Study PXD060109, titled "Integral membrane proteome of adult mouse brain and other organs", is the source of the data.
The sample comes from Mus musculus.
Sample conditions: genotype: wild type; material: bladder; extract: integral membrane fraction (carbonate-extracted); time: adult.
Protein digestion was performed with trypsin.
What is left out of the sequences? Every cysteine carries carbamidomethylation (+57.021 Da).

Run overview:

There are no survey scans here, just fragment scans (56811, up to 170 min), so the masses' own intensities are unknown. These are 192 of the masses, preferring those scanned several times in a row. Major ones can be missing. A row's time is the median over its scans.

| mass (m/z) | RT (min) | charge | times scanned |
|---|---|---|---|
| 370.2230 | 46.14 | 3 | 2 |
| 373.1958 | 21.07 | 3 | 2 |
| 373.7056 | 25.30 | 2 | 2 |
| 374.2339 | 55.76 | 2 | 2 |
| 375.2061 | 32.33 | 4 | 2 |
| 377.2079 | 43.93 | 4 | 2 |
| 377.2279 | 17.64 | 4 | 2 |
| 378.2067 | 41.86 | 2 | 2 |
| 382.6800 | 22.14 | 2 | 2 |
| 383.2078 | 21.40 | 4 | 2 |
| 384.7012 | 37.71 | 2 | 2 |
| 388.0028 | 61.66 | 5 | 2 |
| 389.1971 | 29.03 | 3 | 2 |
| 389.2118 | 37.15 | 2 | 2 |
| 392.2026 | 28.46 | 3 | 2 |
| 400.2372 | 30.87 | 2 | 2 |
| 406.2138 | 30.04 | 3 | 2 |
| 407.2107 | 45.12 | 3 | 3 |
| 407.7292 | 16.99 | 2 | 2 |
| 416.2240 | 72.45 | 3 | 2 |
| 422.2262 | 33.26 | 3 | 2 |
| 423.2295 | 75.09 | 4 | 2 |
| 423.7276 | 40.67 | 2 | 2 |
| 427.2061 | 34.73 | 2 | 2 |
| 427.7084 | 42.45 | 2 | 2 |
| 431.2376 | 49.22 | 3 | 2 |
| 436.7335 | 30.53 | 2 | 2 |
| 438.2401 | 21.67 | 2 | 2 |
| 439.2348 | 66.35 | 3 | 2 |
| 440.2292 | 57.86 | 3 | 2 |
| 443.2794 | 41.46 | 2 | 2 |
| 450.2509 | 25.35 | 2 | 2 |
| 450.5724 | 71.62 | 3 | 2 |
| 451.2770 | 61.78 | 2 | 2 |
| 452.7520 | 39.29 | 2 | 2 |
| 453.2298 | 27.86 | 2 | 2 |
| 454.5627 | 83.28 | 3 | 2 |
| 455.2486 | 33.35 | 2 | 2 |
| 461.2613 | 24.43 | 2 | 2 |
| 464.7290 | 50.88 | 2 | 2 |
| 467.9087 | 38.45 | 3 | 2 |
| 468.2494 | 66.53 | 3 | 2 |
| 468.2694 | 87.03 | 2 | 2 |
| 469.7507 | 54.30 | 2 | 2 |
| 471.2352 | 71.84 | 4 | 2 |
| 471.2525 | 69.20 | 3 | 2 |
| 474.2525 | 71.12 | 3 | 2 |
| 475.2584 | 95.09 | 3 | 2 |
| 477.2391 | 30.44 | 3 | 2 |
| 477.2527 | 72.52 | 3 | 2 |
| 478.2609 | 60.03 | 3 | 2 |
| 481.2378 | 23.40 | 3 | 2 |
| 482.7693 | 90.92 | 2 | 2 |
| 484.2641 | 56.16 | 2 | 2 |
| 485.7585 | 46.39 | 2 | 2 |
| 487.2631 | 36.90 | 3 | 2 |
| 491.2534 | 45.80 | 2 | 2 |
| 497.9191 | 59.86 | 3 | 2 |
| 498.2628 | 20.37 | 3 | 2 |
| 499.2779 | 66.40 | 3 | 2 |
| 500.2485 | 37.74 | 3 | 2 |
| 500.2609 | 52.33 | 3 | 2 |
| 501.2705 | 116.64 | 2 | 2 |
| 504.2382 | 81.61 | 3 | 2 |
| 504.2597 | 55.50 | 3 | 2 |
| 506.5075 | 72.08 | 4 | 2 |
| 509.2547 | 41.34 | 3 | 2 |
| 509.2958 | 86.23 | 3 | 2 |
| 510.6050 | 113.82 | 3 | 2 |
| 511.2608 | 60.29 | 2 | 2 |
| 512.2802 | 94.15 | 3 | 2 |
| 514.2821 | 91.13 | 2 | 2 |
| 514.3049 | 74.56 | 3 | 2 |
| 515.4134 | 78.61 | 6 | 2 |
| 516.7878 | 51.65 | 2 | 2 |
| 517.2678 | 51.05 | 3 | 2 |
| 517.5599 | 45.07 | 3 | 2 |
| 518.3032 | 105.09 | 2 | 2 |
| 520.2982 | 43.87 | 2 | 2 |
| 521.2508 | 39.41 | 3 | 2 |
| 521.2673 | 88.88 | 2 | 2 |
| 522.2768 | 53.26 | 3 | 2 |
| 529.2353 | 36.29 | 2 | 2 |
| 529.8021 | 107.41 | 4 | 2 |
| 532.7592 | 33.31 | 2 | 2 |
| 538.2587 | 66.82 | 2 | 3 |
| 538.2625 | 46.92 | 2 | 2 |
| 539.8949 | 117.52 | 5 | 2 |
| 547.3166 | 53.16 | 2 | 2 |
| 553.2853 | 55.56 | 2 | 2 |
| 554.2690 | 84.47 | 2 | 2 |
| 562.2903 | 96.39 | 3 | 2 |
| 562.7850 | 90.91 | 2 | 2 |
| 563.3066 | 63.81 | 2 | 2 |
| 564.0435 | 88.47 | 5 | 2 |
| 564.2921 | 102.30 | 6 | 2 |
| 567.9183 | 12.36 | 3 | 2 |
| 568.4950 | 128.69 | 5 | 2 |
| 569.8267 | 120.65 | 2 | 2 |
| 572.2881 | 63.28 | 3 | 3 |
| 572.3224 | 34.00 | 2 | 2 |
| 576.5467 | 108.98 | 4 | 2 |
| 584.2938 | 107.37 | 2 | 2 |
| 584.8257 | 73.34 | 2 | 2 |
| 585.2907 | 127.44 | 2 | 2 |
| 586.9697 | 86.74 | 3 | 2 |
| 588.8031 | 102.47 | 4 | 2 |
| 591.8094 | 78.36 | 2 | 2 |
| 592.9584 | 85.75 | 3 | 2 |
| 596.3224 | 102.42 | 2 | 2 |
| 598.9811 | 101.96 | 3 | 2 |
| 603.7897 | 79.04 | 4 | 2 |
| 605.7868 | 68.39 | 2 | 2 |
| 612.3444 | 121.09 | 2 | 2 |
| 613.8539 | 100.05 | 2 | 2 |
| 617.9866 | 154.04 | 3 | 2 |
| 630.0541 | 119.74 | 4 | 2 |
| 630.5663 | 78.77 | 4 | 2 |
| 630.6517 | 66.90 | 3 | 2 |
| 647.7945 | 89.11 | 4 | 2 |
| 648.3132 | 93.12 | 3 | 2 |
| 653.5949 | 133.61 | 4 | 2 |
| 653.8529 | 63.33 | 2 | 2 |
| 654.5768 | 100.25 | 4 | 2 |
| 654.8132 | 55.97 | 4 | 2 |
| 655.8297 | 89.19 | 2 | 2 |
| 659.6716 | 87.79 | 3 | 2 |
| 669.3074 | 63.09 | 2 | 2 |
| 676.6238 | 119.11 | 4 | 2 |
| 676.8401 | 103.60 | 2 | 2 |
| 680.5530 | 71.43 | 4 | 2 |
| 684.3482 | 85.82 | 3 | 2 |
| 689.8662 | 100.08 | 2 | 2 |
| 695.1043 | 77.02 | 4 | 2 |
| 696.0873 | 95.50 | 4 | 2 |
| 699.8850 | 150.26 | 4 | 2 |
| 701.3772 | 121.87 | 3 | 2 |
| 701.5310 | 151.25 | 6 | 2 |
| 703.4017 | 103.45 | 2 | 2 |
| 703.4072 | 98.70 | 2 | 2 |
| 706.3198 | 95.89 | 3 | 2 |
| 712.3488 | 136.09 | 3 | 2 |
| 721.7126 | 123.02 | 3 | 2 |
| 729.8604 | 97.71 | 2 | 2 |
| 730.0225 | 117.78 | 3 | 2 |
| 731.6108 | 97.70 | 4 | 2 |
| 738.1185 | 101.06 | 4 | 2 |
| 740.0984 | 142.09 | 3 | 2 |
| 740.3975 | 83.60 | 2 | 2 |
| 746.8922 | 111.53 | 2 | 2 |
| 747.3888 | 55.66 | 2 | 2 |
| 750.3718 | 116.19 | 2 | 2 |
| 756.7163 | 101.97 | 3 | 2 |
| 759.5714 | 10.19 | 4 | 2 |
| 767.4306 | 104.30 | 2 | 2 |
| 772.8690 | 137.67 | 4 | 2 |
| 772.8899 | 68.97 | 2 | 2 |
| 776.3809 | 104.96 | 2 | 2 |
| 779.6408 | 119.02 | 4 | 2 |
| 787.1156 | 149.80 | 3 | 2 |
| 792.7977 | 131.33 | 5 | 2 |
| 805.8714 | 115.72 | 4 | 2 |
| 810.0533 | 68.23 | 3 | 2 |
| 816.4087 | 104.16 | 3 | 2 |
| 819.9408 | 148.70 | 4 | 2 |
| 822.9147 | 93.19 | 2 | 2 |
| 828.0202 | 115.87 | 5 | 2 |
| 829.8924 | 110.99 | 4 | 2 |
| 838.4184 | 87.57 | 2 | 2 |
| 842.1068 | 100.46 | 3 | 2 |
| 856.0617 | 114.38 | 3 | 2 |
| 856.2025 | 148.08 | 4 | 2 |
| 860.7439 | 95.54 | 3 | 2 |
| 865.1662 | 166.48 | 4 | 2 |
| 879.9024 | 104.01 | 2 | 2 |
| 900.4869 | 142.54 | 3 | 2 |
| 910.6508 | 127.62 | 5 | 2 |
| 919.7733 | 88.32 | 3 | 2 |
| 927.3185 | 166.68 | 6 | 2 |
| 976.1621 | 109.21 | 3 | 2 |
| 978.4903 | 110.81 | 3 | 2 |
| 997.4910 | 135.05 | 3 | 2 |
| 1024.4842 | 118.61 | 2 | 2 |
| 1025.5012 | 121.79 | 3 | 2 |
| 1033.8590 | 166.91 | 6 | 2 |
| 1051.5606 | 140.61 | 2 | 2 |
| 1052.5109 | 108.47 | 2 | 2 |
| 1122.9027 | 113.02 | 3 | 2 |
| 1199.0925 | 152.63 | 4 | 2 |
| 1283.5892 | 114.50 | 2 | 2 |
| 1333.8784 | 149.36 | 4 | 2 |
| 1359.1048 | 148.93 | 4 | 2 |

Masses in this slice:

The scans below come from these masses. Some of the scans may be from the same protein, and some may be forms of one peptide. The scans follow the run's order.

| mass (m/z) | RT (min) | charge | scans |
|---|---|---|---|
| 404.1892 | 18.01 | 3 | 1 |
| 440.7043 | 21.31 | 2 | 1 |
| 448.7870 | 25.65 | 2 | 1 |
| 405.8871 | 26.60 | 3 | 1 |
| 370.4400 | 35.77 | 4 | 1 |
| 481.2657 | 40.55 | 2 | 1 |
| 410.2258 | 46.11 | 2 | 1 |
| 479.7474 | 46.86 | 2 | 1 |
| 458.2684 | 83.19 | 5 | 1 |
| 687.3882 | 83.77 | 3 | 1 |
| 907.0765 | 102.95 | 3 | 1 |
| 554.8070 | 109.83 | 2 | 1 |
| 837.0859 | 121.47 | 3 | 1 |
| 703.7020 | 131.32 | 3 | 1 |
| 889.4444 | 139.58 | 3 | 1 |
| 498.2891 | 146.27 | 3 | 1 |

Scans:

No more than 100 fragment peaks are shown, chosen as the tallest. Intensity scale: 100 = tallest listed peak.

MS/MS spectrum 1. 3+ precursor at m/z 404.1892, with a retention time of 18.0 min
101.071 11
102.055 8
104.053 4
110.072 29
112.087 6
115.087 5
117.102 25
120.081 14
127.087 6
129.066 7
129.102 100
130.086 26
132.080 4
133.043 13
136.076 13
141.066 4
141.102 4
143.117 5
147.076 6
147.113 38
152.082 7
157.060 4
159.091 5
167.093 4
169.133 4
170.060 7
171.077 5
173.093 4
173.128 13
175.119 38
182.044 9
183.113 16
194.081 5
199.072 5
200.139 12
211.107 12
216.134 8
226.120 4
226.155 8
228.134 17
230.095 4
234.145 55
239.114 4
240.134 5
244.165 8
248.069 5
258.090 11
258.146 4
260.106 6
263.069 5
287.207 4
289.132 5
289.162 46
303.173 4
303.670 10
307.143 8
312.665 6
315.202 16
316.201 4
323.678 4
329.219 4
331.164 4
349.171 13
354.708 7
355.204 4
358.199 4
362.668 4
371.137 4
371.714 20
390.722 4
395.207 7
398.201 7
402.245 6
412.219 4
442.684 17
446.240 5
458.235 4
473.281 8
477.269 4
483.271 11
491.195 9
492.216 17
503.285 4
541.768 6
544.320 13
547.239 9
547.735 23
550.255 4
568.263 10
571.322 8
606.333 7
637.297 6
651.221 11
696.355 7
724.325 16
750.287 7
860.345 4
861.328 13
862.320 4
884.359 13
Candidate sequences:
1. VQVCSCKN(+0.98)SK (prob. 99%)
Source protein: Cadherin-13 (Cdh13, Q9WTR5)
Fragment matches: 101.071 = imm. Q, 129.102 = y_1-H2O, 130.086 = y_1-NH3, 133.043 = imm. C(cam), 147.113 = y_1, 200.139 = a_2, 211.107 = b_2-NH3, 216.134 = y_2-H2O, 228.134 = b_2, 234.145 = y_2, 331.164 = y_3-H2O, 349.171 = y_3, 362.668 = y_6²⁺, 442.684 = y_7²⁺, 477.269 = y_4, 491.195 = internal SCKN(+0.98), 492.216 = y_8²⁺, 547.239 = y_9-H2O²⁺, 547.735 = y_9-NH3²⁺, 637.297 = y_5, 724.325 = y_6, 884.359 = y_7

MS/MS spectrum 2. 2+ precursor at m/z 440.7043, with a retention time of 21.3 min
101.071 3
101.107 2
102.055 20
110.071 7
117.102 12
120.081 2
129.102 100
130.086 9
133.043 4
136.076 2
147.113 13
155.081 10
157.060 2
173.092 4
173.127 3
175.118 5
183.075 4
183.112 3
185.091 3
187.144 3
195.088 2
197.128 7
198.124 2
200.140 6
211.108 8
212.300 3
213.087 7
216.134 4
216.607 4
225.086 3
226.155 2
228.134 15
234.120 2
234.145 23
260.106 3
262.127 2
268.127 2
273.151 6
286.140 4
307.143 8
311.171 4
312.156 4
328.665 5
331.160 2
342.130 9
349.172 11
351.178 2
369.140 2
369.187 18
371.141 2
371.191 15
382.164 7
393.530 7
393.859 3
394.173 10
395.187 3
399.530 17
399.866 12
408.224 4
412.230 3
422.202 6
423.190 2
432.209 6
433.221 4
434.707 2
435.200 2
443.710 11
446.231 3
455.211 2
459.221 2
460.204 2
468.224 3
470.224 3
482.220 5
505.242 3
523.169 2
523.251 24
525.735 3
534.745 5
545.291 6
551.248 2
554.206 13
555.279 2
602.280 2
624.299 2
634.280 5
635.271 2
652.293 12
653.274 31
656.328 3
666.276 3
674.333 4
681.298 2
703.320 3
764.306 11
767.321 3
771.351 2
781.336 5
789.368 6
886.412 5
Relative to scan 1, this peptide measures about 330.15 Da lighter. Recurring here: that scan's b_2 and y_1. Shifted by that mass: scan 1's y_5 to 307.143 (y_2 here), y_6 to 394.173 (y_3 here), y_7 to 554.206 (y_4 here).
Candidate sequences:
1. VQVCSCK (prob. 99%)
Source protein: Cadherin-13 (Cdh13, Q9WTR5)
Fragment matches: 101.071 = imm. Q, 101.107 = imm. K, 129.102 = y_1-H2O, 130.086 = y_1-NH3, 133.043 = imm. C(cam), 147.113 = y_1, 200.140 = a_2, 211.108 = b_2-NH3, 228.134 = b_2, 307.143 = y_2, 382.164 = y_6-H2O²⁺, 394.173 = y_3, 554.206 = y_4, 653.274 = y_5, 764.306 = y_6-NH3, 781.336 = y_6

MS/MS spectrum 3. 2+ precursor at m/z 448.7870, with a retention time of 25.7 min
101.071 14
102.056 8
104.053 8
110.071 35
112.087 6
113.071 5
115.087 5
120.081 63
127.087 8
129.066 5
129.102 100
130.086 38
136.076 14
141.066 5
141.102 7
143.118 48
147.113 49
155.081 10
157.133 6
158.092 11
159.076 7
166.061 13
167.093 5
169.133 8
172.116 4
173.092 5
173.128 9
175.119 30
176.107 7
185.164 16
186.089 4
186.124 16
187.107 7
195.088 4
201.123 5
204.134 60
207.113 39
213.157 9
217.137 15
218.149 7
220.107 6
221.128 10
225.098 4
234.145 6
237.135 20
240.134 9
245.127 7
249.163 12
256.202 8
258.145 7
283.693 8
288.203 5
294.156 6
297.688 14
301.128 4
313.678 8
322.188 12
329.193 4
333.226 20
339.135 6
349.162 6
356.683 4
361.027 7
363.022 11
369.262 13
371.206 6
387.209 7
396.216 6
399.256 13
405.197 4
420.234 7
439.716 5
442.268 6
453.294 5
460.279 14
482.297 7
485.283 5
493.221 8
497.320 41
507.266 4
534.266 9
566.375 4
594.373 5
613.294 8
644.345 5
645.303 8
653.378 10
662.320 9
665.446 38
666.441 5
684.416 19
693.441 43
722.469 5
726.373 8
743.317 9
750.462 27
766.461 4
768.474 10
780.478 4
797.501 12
Candidate sequences:
1. VLRQPVGK (prob. 99%)
Source protein: Amine oxidase [flavin-containing] B (Maob, Q8BW75)
Fragment matches: 101.071 = imm. Q, 112.087 = imm. R-NH3, 129.102 = y_1-H2O, 130.086 = y_1-NH3, 147.113 = y_1, 185.164 = a_2, 186.124 = y_2-H2O, 187.107 = y_2-NH3, 204.134 = y_2, 249.163 = b_4²⁺, 297.688 = b_5²⁺, 369.262 = b_3, 399.256 = y_7²⁺, 497.320 = b_4, 566.375 = a_5, 594.373 = b_5, 665.446 = a_6, 684.416 = y_6, 693.441 = b_6, 722.469 = a_7, 750.462 = b_7, 780.478 = y_7-NH3, 797.501 = y_7

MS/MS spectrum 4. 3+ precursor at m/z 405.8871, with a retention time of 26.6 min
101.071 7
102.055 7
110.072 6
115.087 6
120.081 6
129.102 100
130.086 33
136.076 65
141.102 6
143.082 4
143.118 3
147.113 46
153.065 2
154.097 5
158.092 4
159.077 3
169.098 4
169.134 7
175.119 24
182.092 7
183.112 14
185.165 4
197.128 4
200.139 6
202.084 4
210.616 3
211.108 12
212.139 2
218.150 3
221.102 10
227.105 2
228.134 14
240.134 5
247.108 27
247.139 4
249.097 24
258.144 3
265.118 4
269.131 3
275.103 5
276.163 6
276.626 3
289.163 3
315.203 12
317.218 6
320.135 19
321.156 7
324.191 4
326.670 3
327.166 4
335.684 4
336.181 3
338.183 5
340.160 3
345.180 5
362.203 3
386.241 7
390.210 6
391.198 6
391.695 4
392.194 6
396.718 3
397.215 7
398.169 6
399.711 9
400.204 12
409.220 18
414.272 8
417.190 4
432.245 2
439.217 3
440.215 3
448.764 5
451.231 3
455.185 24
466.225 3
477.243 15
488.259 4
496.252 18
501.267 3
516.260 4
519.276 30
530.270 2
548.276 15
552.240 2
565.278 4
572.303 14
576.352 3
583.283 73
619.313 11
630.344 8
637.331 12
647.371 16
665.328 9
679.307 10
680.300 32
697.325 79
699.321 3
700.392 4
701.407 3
Candidate sequences:
1. (-17.03)-QHAPVKGEAPAK (prob. 99%)
Source protein: Nucleotide sugar transporter SLC35D1 (Slc35d1, A2AKQ0)
Fragment matches: 101.071 = imm. Q, 102.055 = imm. E, 110.072 = imm. H, 129.102 = y_1-H2O, 130.086 = y_1-NH3, 147.113 = y_1, 200.139 = y_2-H2O, 218.150 = y_2, 221.102 = a_2, 249.097 = b_2, 258.144 = y_5²⁺, 315.203 = y_3, 320.135 = b_3, 386.241 = y_4, 417.190 = b_4, 448.764 = y_9²⁺, 451.231 = b_9²⁺, 488.259 = a_5, 516.260 = b_5, 572.303 = y_6, 700.392 = y_7

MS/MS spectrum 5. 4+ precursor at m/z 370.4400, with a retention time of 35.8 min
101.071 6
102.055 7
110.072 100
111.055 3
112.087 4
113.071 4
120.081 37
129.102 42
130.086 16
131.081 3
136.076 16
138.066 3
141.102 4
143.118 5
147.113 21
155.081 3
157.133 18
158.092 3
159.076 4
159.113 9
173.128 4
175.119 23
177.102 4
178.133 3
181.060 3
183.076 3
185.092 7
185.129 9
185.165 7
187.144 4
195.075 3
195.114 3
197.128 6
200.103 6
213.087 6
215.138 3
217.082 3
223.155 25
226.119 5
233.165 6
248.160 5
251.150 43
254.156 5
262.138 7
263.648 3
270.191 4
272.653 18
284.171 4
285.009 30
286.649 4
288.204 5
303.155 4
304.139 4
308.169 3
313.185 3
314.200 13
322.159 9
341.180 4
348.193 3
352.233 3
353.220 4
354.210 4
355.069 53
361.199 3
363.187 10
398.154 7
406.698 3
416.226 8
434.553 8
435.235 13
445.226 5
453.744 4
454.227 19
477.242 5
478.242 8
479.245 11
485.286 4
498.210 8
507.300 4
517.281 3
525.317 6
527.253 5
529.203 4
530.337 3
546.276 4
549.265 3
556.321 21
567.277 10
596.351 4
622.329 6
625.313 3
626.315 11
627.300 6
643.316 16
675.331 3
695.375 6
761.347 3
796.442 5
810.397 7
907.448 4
Candidate sequences:
1. HLPSHPDKGFTDK (prob. 99%)
Source protein: Long-chain fatty acid transport protein 4 (Slc27a4, Q91VE0)
Fragment matches: 110.072 = imm. H, 120.081 = imm. F, 129.102 = y_1-H2O, 130.086 = y_1-NH3, 147.113 = y_1, 223.155 = a_2, 251.150 = b_2, 262.138 = y_2, 286.649 = b_5²⁺, 303.155 = y_8³⁺, 341.180 = internal PDK, 348.193 = y_6²⁺, 363.187 = y_3, 435.235 = b_4, 445.226 = y_8-H2O²⁺, 454.227 = y_8²⁺, 478.242 = internal HPDK, 549.265 = y_5-H2O, 567.277 = y_5, 695.375 = y_6, 810.397 = y_7, 907.448 = y_8

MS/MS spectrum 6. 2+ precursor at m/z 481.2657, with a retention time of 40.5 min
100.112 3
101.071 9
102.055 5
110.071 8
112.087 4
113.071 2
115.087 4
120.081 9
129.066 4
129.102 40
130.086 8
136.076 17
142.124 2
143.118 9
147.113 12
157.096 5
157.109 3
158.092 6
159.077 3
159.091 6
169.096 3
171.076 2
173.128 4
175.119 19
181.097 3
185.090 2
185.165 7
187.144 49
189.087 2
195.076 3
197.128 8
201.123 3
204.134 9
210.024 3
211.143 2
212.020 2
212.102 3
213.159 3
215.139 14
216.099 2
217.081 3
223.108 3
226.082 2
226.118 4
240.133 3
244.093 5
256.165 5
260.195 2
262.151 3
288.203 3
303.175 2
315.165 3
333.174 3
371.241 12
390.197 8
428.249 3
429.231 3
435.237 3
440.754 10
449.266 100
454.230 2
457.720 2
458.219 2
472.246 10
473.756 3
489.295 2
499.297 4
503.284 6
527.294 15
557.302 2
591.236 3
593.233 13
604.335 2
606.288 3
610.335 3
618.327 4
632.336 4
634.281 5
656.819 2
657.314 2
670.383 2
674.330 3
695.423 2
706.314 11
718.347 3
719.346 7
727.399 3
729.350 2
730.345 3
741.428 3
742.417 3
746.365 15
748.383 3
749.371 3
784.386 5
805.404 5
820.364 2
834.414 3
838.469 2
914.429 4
Candidate sequences: not identified

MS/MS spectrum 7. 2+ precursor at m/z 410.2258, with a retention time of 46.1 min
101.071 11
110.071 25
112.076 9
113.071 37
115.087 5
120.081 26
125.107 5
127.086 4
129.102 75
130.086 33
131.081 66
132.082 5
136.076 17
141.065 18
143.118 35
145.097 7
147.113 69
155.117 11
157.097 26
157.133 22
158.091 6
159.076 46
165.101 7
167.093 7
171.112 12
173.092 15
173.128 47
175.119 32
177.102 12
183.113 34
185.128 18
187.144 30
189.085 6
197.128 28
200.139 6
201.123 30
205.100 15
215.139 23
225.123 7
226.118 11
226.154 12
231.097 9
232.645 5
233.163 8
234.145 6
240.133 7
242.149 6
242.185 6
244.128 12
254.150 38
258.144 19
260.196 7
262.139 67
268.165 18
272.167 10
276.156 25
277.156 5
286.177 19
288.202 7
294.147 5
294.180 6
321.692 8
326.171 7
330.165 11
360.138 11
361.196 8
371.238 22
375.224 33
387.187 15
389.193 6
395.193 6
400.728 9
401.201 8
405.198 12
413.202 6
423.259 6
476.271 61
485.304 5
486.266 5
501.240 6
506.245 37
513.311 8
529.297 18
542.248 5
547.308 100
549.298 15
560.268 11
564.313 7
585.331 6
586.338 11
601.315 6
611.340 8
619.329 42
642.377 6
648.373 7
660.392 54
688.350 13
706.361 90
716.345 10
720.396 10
Candidate sequences:
1. LSLTEEK (prob. 98%)
Source protein: ATP-binding cassette sub-family D member 1 (Abcd1, P48410)
Fragment matches: 129.102 = y_1-H2O, 130.086 = y_1-NH3, 147.113 = y_1, 173.128 = a_2, 183.113 = b_2-H2O, 201.123 = b_2, 258.144 = y_2-H2O, 276.156 = y_2, 360.138 = internal TEE, 387.187 = y_3-H2O, 405.198 = y_3, 506.245 = y_4, 601.315 = y_5-H2O, 619.329 = y_5, 688.350 = y_6-H2O, 706.361 = y_6

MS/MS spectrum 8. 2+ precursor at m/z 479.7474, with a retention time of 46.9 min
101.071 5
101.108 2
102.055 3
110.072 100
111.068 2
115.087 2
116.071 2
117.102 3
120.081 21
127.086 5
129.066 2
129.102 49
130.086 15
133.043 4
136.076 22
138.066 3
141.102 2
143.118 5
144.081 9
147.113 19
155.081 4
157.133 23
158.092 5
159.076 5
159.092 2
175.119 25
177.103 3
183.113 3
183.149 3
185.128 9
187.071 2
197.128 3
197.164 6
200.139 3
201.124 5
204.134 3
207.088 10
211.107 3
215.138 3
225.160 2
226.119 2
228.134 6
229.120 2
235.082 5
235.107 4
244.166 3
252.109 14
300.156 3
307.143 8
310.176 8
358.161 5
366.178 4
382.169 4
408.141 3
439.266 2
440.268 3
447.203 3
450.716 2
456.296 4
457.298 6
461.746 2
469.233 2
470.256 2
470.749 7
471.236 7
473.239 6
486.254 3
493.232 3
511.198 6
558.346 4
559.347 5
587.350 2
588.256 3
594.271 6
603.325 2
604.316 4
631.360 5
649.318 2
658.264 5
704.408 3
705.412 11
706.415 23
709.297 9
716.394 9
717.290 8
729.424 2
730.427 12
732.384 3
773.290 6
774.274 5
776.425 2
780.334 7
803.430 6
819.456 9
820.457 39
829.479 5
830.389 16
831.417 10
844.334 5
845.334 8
Candidate sequences:
1. KLEDYYK (prob. 99%)
Source protein: Syntaxin-binding protein 3 (Stxbp3, Q60770)
Fragment matches: 101.108 = a_1, 102.055 = imm. E, 129.102 = y_1-H2O, 130.086 = y_1-NH3, 136.076 = imm. Y, 147.113 = y_1, 225.160 = b_2-NH3, 310.176 = y_2, 469.233 = b_4-NH3, 471.236 = precursor-NH3²⁺, 473.239 = y_3, 486.254 = b_4, 649.318 = b_5, 830.389 = y_6

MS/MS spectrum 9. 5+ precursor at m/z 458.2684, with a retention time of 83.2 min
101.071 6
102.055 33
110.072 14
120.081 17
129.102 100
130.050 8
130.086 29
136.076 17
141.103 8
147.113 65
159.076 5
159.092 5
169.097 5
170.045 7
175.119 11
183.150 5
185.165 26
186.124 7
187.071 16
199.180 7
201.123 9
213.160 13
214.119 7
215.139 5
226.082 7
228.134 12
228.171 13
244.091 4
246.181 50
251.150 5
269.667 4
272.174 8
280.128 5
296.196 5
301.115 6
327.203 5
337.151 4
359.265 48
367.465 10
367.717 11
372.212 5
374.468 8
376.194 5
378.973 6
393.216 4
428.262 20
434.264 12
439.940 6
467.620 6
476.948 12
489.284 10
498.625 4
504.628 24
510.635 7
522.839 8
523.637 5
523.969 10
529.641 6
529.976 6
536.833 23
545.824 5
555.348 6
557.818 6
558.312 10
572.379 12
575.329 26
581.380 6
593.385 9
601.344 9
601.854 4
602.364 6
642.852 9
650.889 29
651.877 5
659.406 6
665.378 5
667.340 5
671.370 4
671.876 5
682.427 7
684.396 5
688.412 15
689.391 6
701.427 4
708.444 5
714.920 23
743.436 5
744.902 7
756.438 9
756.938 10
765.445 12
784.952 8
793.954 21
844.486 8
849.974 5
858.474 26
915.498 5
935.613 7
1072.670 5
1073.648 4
Candidate sequences:
1. VKLERPVIHIDQTGENVIVK (prob. 99%)
Source protein: Amine oxidase [flavin-containing] B (Maob, Q8BW75)
Fragment matches: 101.071 = imm. Q, 102.055 = imm. E, 110.072 = imm. H, 129.102 = y_1-H2O, 130.086 = y_1-NH3, 147.113 = y_1, 159.076 = internal TG, 185.165 = internal VI-CO, 186.124 = internal NV-CO, 187.071 = internal GE, 213.160 = internal VI, 214.119 = internal NV, 228.171 = b_2, 244.091 = internal DQ, 246.181 = y_2, 251.150 = internal IH, 301.115 = internal GEN, 327.203 = internal NVI, 359.265 = y_3, 434.264 = b_11³⁺, 476.948 = b_12³⁺, 510.635 = b_13³⁺, 529.641 = b_14³⁺, 529.976 = b_14³⁺+i, 536.833 = b_9²⁺, 555.348 = y_5-NH3, 572.379 = y_5, 593.385 = b_10²⁺, 650.889 = b_11²⁺, 684.396 = y_6-NH3, 701.427 = y_6, 714.920 = b_12²⁺, 756.438 = b_13-H2O²⁺, 756.938 = b_13-NH3²⁺, 765.445 = b_13²⁺, 784.952 = b_14-H2O²⁺, 793.954 = b_14²⁺, 849.974 = b_15-NH3²⁺, 858.474 = b_15²⁺, 915.498 = b_16²⁺, 935.613 = b_8, 1072.670 = b_9

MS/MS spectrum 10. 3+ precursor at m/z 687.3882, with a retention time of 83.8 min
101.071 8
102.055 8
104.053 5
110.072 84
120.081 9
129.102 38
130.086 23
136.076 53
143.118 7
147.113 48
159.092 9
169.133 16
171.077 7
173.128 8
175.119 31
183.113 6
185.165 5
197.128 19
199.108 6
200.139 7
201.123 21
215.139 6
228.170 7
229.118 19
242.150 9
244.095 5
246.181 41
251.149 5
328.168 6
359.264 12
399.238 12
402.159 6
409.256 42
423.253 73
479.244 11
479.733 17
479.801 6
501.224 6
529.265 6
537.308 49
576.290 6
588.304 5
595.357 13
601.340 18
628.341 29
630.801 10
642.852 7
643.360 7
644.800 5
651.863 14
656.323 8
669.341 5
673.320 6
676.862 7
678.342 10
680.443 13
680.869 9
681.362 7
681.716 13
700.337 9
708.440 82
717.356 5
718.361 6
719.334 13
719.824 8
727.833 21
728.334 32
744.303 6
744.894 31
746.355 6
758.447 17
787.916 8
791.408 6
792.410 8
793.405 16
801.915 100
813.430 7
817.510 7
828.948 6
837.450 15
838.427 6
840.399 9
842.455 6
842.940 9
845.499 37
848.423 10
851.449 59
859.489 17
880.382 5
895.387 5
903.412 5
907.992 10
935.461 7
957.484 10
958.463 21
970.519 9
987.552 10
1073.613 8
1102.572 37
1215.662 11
Relative to scan 9, the neutral mass is about 227.16 Da lighter. The peaks in common include that scan's y_1, y_2 and y_3. Moved by the same mass, divided by the ion's charge: scan 9's b_8 to 708.440 (b_6 here), b_9 to 845.499 (b_7 here), b_9²⁺ to 423.253 (b_7²⁺ here), b_11²⁺ to 537.308 (b_9²⁺ here), b_12²⁺ to 601.340 (b_10²⁺ here).
Candidate sequences:
1. LERPVIHIDQTGENVIVK (prob. 99%)
Source protein: Amine oxidase [flavin-containing] B (Maob, Q8BW75)
Fragment matches: 101.071 = imm. Q, 102.055 = imm. E, 110.072 = imm. H, 129.102 = y_1-H2O, 130.086 = y_1-NH3, 147.113 = y_1, 169.133 = internal PV-CO, 197.128 = internal PV, 201.123 = internal ID-CO, 215.139 = a_2, 228.170 = y_2-H2O, 229.118 = internal ID, 244.095 = internal DQ, 246.181 = y_2, 251.149 = internal IH, 359.264 = y_3, 399.238 = b_3, 402.159 = internal DQTG, 423.253 = b_7²⁺, 537.308 = b_9²⁺, 595.357 = b_5, 601.340 = b_10²⁺, 642.852 = b_11-H2O²⁺, 651.863 = b_11²⁺, 676.862 = y_12²⁺, 680.443 = a_6, 681.716 = precursor-NH3³⁺, 708.440 = b_6, 744.894 = b_13²⁺, 758.447 = y_7, 793.405 = b_14-NH3²⁺, 801.915 = b_14²⁺, 817.510 = a_7, 842.455 = y_8-NH3, 842.940 = b_15-NH3²⁺, 845.499 = b_7, 851.449 = b_15²⁺, 859.489 = y_8, 907.992 = b_16²⁺, 970.519 = y_9-NH3, 987.552 = y_9, 1073.613 = b_9, 1102.572 = y_10, 1215.662 = y_11

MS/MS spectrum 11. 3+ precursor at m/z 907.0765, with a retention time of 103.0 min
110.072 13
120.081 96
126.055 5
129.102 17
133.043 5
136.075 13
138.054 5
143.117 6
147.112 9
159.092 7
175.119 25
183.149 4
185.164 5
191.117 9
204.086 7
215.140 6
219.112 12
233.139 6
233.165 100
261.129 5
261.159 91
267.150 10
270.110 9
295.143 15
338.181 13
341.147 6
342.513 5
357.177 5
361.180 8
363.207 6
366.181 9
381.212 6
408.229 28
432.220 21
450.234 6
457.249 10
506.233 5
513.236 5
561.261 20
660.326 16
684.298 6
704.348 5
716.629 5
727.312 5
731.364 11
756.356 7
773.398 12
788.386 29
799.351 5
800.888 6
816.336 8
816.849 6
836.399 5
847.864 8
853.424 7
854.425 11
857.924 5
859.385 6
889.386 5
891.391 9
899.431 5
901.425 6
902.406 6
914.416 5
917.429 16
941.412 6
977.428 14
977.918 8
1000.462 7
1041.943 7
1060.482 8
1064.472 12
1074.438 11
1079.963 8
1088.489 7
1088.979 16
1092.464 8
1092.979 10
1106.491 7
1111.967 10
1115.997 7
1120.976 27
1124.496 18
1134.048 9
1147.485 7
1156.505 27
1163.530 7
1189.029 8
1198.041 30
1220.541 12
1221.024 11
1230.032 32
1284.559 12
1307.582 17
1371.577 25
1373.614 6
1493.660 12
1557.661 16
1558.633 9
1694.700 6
Candidate sequences:
1. IFFAGTETASHWSGYM(+15.99)EGAVEAGER (prob. 99%)
Source protein: Amine oxidase [flavin-containing] B (Maob, Q8BW75)
Fragment matches: 110.072 = imm. H, 120.081 = imm. F, 136.075 = imm. Y, 159.092 = imm. W, 175.119 = y_1, 191.117 = internal FA-CO, 219.112 = internal FA, 233.165 = a_2, 261.159 = b_2, 267.150 = internal FF-CO, 295.143 = internal FF, 357.177 = y_7-H2O²⁺, 361.180 = y_3, 366.181 = y_7²⁺, 408.229 = b_3, 432.220 = y_4, 561.261 = y_5, 660.326 = y_6, 731.364 = y_7, 788.386 = y_8, 847.864 = y_15²⁺, 859.385 = y_16-CH4SO²⁺, 891.391 = y_16²⁺, 899.431 = y_9-H2O, 917.429 = y_9, 977.428 = y_18²⁺, 1000.462 = y_10-CH4SO, 1041.943 = y_19²⁺, 1064.472 = y_10, 1079.963 = b_20²⁺, 1088.979 = y_21-CH4SO²⁺, 1092.464 = y_20²⁺, 1111.967 = y_21-H2O²⁺, 1120.976 = y_21²⁺, 1124.496 = y_22-CH4SO²⁺, 1147.485 = y_22-H2O²⁺, 1156.505 = y_22²⁺, 1163.530 = y_11-CH4SO, 1221.024 = y_23-H2O²⁺, 1230.032 = y_23²⁺, 1284.559 = y_12, 1307.582 = y_13-CH4SO, 1371.577 = y_13, 1493.660 = y_14-CH4SO, 1557.661 = y_14, 1694.700 = y_15

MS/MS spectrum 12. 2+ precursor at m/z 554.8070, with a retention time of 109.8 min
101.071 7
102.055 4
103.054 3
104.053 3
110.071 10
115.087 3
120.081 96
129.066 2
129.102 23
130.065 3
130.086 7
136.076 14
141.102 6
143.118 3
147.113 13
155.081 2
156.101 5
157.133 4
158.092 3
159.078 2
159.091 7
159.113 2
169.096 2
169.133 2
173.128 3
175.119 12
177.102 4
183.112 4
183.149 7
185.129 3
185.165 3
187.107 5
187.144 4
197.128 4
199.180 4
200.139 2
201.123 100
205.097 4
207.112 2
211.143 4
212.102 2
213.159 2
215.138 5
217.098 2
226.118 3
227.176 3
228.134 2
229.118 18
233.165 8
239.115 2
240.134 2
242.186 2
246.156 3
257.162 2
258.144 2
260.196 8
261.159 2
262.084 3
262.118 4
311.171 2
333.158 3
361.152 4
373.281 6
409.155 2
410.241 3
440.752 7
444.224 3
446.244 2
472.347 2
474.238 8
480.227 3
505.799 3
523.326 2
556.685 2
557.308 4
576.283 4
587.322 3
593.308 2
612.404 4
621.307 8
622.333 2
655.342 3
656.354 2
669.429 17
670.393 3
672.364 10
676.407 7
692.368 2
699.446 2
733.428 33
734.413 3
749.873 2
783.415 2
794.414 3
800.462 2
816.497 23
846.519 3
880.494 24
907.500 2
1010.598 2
Candidate sequences:
1. DIFGGM(+15.99)VLLK (prob. 99%)
Source protein: Long-chain fatty acid transport protein 4 (Slc27a4, Q91VE0)
Fragment matches: 104.053 = imm. M, 120.081 = imm. F, 129.102 = y_1-H2O, 130.086 = y_1-NH3, 147.113 = y_1, 177.102 = internal FG-CO, 185.165 = internal VL-CO, 199.180 = internal LL-CO, 201.123 = a_2, 205.097 = internal FG, 213.159 = internal VL, 227.176 = internal LL, 229.118 = b_2, 233.165 = internal IF-CO, 242.186 = y_2-H2O, 260.196 = y_2, 261.159 = internal IF, 262.084 = internal GGM(+15.99), 262.118 = internal FGG, 361.152 = internal GGM(+15.99)V, 373.281 = y_3, 409.155 = internal FGGM(+15.99), 440.752 = y_8²⁺, 472.347 = y_4, 612.404 = y_6-CH4SO, 669.429 = y_7-CH4SO, 676.407 = y_6, 733.428 = y_7, 816.497 = y_8-CH4SO, 880.494 = y_8

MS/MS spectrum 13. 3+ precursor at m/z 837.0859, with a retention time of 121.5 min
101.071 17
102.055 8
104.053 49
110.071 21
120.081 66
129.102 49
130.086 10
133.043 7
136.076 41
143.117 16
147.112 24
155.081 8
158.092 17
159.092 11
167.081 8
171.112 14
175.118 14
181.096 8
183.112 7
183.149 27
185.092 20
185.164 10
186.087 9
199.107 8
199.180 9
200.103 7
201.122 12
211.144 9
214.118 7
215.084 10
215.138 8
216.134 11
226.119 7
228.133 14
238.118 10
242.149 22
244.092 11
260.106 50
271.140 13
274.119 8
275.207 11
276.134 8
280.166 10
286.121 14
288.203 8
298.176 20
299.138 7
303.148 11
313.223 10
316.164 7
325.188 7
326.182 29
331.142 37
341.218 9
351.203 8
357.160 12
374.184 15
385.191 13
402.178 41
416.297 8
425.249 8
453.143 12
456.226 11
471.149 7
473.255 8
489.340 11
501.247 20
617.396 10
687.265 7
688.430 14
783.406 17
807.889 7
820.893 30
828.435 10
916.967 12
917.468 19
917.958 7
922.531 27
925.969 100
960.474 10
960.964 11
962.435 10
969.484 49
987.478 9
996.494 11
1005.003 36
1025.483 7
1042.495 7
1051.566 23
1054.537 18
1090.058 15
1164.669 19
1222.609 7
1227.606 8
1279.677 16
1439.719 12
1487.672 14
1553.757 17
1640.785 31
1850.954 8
Candidate sequences:
1. AGMAAVASPISNCDLESFAQTLKK (prob. 99%)
Source protein: Long-chain fatty acid transport protein 4 (Slc27a4, Q91VE0)
Fragment matches: 101.071 = a_2, 102.055 = imm. E, 104.053 = imm. M, 120.081 = imm. F, 129.102 = y_1-H2O, 130.086 = y_1-NH3, 133.043 = imm. C(cam), 143.117 = internal AV-CO, 147.112 = y_1, 167.081 = internal SP-H2O, 171.112 = internal AV, 183.112 = internal IS-H2O, 183.149 = internal PI-CO, 185.092 = internal SP, 200.103 = internal AQ, 201.122 = internal IS, 211.144 = internal PI, 215.138 = internal TL, 242.149 = internal AAV, 260.106 = b_3, 274.119 = internal MAA, 275.207 = y_2, 280.166 = internal SPI-H2O, 298.176 = internal SPI, 303.148 = a_4, 331.142 = b_4, 374.184 = a_5, 402.178 = b_5, 473.255 = a_6, 489.340 = y_4, 501.247 = b_6, 617.396 = y_5, 688.430 = y_6, 820.893 = y_14²⁺, 916.967 = y_16-H2O²⁺, 917.468 = y_16-NH3²⁺, 922.531 = y_8, 925.969 = y_16²⁺, 960.474 = y_17-H2O²⁺, 960.964 = y_17-NH3²⁺, 969.484 = y_17²⁺, 996.494 = y_18-NH3²⁺, 1005.003 = y_18²⁺, 1051.566 = y_9, 1054.537 = y_19²⁺, 1090.058 = y_20²⁺, 1164.669 = y_10, 1279.677 = y_11, 1439.719 = y_12, 1553.757 = y_13, 1640.785 = y_14, 1850.954 = y_16

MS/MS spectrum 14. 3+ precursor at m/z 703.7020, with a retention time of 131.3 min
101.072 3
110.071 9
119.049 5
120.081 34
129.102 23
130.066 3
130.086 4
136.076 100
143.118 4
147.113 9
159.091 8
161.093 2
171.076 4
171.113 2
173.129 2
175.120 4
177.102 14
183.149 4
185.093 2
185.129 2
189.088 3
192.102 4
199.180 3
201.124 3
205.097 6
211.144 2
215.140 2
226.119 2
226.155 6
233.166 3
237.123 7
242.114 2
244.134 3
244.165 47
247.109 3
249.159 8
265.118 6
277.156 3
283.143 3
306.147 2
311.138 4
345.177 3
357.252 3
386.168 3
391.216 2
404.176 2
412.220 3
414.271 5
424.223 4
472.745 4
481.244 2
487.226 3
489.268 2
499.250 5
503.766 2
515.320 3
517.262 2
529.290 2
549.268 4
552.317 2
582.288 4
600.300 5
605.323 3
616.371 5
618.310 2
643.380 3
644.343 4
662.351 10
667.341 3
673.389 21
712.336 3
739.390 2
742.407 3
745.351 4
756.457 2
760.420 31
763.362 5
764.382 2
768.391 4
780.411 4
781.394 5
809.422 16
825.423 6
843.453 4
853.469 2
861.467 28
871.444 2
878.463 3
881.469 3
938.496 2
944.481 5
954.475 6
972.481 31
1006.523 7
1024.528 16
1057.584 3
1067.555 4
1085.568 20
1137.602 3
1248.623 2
Candidate sequences:
1. GFTDKLFYIYTSGTTGLPK (prob. 99%)
Source protein: Long-chain fatty acid transport protein 4 (Slc27a4, Q91VE0)
Fragment matches: 120.081 = imm. F, 129.102 = y_1-H2O, 130.086 = y_1-NH3, 136.076 = imm. Y, 143.118 = internal GL-CO, 147.113 = y_1, 161.093 = internal TS-CO, 171.076 = internal TS-H2O, 171.113 = internal GL, 177.102 = a_2, 183.149 = internal LP-CO, 189.088 = internal TS, 205.097 = b_2, 211.144 = internal LP, 226.155 = y_2-H2O, 237.123 = internal YT-CO, 244.165 = y_2, 247.109 = internal YT-H2O, 249.159 = y_5-H2O²⁺, 265.118 = internal YT, 277.156 = internal YI, 283.143 = internal FY-CO, 306.147 = b_3, 311.138 = internal FY, 345.177 = internal TDK, 357.252 = y_3, 414.271 = y_4, 424.223 = internal LFY, 503.766 = y_10-H2O²⁺, 515.320 = y_5, 549.268 = b_5, 552.317 = internal KLFY, 616.371 = y_6, 644.343 = b_6-H2O, 662.351 = b_6, 673.389 = y_7, 742.407 = y_8-H2O, 760.420 = y_8, 809.422 = b_7, 843.453 = y_9-H2O, 861.467 = y_9, 944.481 = a_8, 954.475 = b_8-H2O, 972.481 = b_8, 1006.523 = y_10-H2O, 1024.528 = y_10, 1067.555 = b_9-H2O, 1085.568 = b_9, 1248.623 = b_10

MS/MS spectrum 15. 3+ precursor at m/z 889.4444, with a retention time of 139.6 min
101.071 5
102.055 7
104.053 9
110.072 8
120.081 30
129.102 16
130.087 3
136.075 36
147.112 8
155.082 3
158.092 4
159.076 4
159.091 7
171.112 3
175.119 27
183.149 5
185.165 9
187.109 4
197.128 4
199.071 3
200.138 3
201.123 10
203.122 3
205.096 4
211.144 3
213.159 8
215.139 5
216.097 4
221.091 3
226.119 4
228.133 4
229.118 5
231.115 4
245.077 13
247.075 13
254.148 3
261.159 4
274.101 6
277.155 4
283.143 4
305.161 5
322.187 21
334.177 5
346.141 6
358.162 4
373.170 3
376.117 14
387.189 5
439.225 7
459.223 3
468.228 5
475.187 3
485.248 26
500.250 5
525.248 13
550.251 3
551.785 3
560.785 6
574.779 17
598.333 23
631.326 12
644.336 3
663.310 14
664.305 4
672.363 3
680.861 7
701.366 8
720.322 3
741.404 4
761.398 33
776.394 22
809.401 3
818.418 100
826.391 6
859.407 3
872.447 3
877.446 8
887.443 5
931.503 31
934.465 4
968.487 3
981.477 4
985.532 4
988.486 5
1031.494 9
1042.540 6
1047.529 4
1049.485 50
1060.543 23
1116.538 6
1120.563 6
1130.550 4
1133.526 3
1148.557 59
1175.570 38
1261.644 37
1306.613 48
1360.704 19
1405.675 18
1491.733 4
Candidate sequences:
1. KGDQAYLTGDVLVMDELGYLYFR (prob. 99%)
Source protein: Long-chain fatty acid transport protein 4 (Slc27a4, Q91VE0)
Fragment matches: 101.071 = imm. Q, 102.055 = imm. E, 104.053 = imm. M, 120.081 = imm. F, 136.075 = imm. Y, 158.092 = y_1-NH3, 159.076 = internal TG, 171.112 = internal LG, 175.119 = y_1, 185.165 = internal VL-CO, 197.128 = internal LT-H2O, 203.122 = internal VM-CO, 213.159 = internal VL, 215.139 = internal LT, 221.091 = internal GY, 231.115 = internal VM, 245.077 = internal DE, 247.075 = internal MD, 274.101 = internal TGD, 277.155 = internal YL, 283.143 = b_3-H2O, 305.161 = y_2-NH3, 322.187 = y_2, 334.177 = internal LGY, 346.141 = internal VMD, 358.162 = internal DEL, 373.170 = internal TGDV, 376.117 = internal MDE, 387.189 = internal LTGD, 439.225 = b_8²⁺, 459.223 = b_9-NH3²⁺, 468.228 = y_3-NH3, 475.187 = internal VMDE, 485.248 = y_3, 500.250 = b_5, 525.248 = b_10²⁺, 574.779 = b_11²⁺, 598.333 = y_4, 631.326 = b_12²⁺, 663.310 = b_6, 680.861 = b_13²⁺, 761.398 = y_5, 776.394 = b_7, 818.418 = y_6, 859.407 = b_16-H2O²⁺, 877.446 = b_8, 931.503 = y_7, 934.465 = b_9, 1042.540 = y_8-H2O, 1049.485 = b_10, 1060.543 = y_8, 1120.563 = a_11, 1130.550 = b_11-H2O, 1148.557 = b_11, 1175.570 = y_9, 1261.644 = b_12, 1306.613 = y_10, 1360.704 = b_13, 1405.675 = y_11, 1491.733 = b_14

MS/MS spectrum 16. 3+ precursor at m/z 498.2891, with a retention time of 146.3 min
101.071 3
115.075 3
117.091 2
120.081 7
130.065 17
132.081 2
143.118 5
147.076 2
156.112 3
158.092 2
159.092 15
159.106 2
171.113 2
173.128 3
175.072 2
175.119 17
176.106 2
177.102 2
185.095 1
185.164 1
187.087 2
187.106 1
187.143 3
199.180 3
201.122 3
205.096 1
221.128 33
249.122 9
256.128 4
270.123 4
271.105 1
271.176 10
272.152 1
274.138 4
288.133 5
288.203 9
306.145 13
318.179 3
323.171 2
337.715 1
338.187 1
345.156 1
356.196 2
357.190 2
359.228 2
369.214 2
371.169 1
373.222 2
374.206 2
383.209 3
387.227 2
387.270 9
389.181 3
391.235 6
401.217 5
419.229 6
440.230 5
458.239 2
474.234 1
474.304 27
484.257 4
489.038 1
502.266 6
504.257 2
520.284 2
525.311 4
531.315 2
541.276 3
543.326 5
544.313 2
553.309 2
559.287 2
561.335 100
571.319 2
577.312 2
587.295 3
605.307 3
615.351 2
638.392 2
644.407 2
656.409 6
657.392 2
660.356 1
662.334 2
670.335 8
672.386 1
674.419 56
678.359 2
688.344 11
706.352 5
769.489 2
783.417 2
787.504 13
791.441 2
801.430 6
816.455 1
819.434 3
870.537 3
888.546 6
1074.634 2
Candidate sequences:
1. TFGIWTLLSSVIR (prob. 99%)
Source protein: Ergosterol biosynthetic protein 28 homolog (Erg28, Q9ERY9)
Fragment matches: 120.081 = imm. F, 143.118 = internal GI-CO, 147.076 = internal SS-CO, 158.092 = y_1-NH3, 159.092 = imm. W, 171.113 = internal GI, 173.128 = internal LS-CO, 175.072 = internal SS, 175.119 = y_1, 177.102 = internal FG-CO, 187.106 = internal SV, 201.122 = internal LS, 205.096 = internal FG, 221.128 = a_2, 249.122 = b_2, 256.128 = internal SSV-H2O, 271.176 = y_2-NH3, 274.138 = internal SSV, 288.133 = b_3-H2O, 288.203 = y_2, 306.145 = b_3, 318.179 = internal FGI, 337.715 = y_6²⁺, 357.190 = internal GIW, 387.270 = y_3, 391.235 = a_4, 401.217 = b_4-H2O, 419.229 = b_4, 458.239 = internal GIWT, 474.304 = y_4, 504.257 = internal FGIW, 543.326 = y_5-H2O, 544.313 = y_5-NH3, 561.335 = y_5, 577.312 = a_5, 587.295 = b_5-H2O, 605.307 = b_5, 656.409 = y_6-H2O, 657.392 = y_6-NH3, 674.419 = y_6, 678.359 = a_6, 688.344 = b_6-H2O, 706.352 = b_6, 769.489 = y_7-H2O, 787.504 = y_7, 791.441 = a_7, 801.430 = b_7-H2O, 819.434 = b_7, 870.537 = y_8-H2O, 888.546 = y_8, 1074.634 = y_9

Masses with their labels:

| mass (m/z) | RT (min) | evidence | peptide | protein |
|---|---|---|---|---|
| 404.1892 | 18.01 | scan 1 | VQVCSCKN(+0.98)SK | Cdh13 |
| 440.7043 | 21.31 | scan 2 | VQVCSCK | Cdh13 |
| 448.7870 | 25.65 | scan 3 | VLRQPVGK | Maob |
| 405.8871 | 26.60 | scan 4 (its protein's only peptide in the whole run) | (-17.03)-QHAPVKGEAPAK | Slc35d1 (rests on one peptide) |
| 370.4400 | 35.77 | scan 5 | HLPSHPDKGFTDK | Slc27a4 |
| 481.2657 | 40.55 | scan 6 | unlabelled | - |
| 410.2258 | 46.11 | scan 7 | LSLTEEK | Abcd1 |
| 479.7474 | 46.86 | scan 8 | KLEDYYK | Stxbp3 |
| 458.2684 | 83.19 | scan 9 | VKLERPVIHIDQTGENVIVK | Maob |
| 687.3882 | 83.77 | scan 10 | LERPVIHIDQTGENVIVK | Maob |
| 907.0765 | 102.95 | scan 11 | IFFAGTETASHWSGYM(+15.99)EGAVEAGER | Maob |
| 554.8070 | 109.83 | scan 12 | DIFGGM(+15.99)VLLK | Slc27a4 |
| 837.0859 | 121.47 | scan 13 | AGMAAVASPISNCDLESFAQTLKK | Slc27a4 |
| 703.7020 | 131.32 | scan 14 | GFTDKLFYIYTSGTTGLPK | Slc27a4 |
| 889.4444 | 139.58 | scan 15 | KGDQAYLTGDVLVMDELGYLYFR | Slc27a4 |
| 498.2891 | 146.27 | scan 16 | TFGIWTLLSSVIR | Erg28 |

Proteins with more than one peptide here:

- Scans 1 and 2: 2 peptides of Cadherin-13 (Cdh13, Q9WTR5). These scans cover residues 677-686 of its 714 residues.
- Scans 3, 9, 10 and 11: 4 peptides of Amine oxidase [flavin-containing] B (Maob, Q8BW75). These scans cover residues 229-248 and 413-445 of its 520 residues.
- Scans 5, 12, 13, 14 and 15: 5 peptides of Long-chain fatty acid transport protein 4 (Slc27a4, Q91VE0). These scans cover residues 52-61, 228-254, 480-502 and 548-571 of its 643 residues.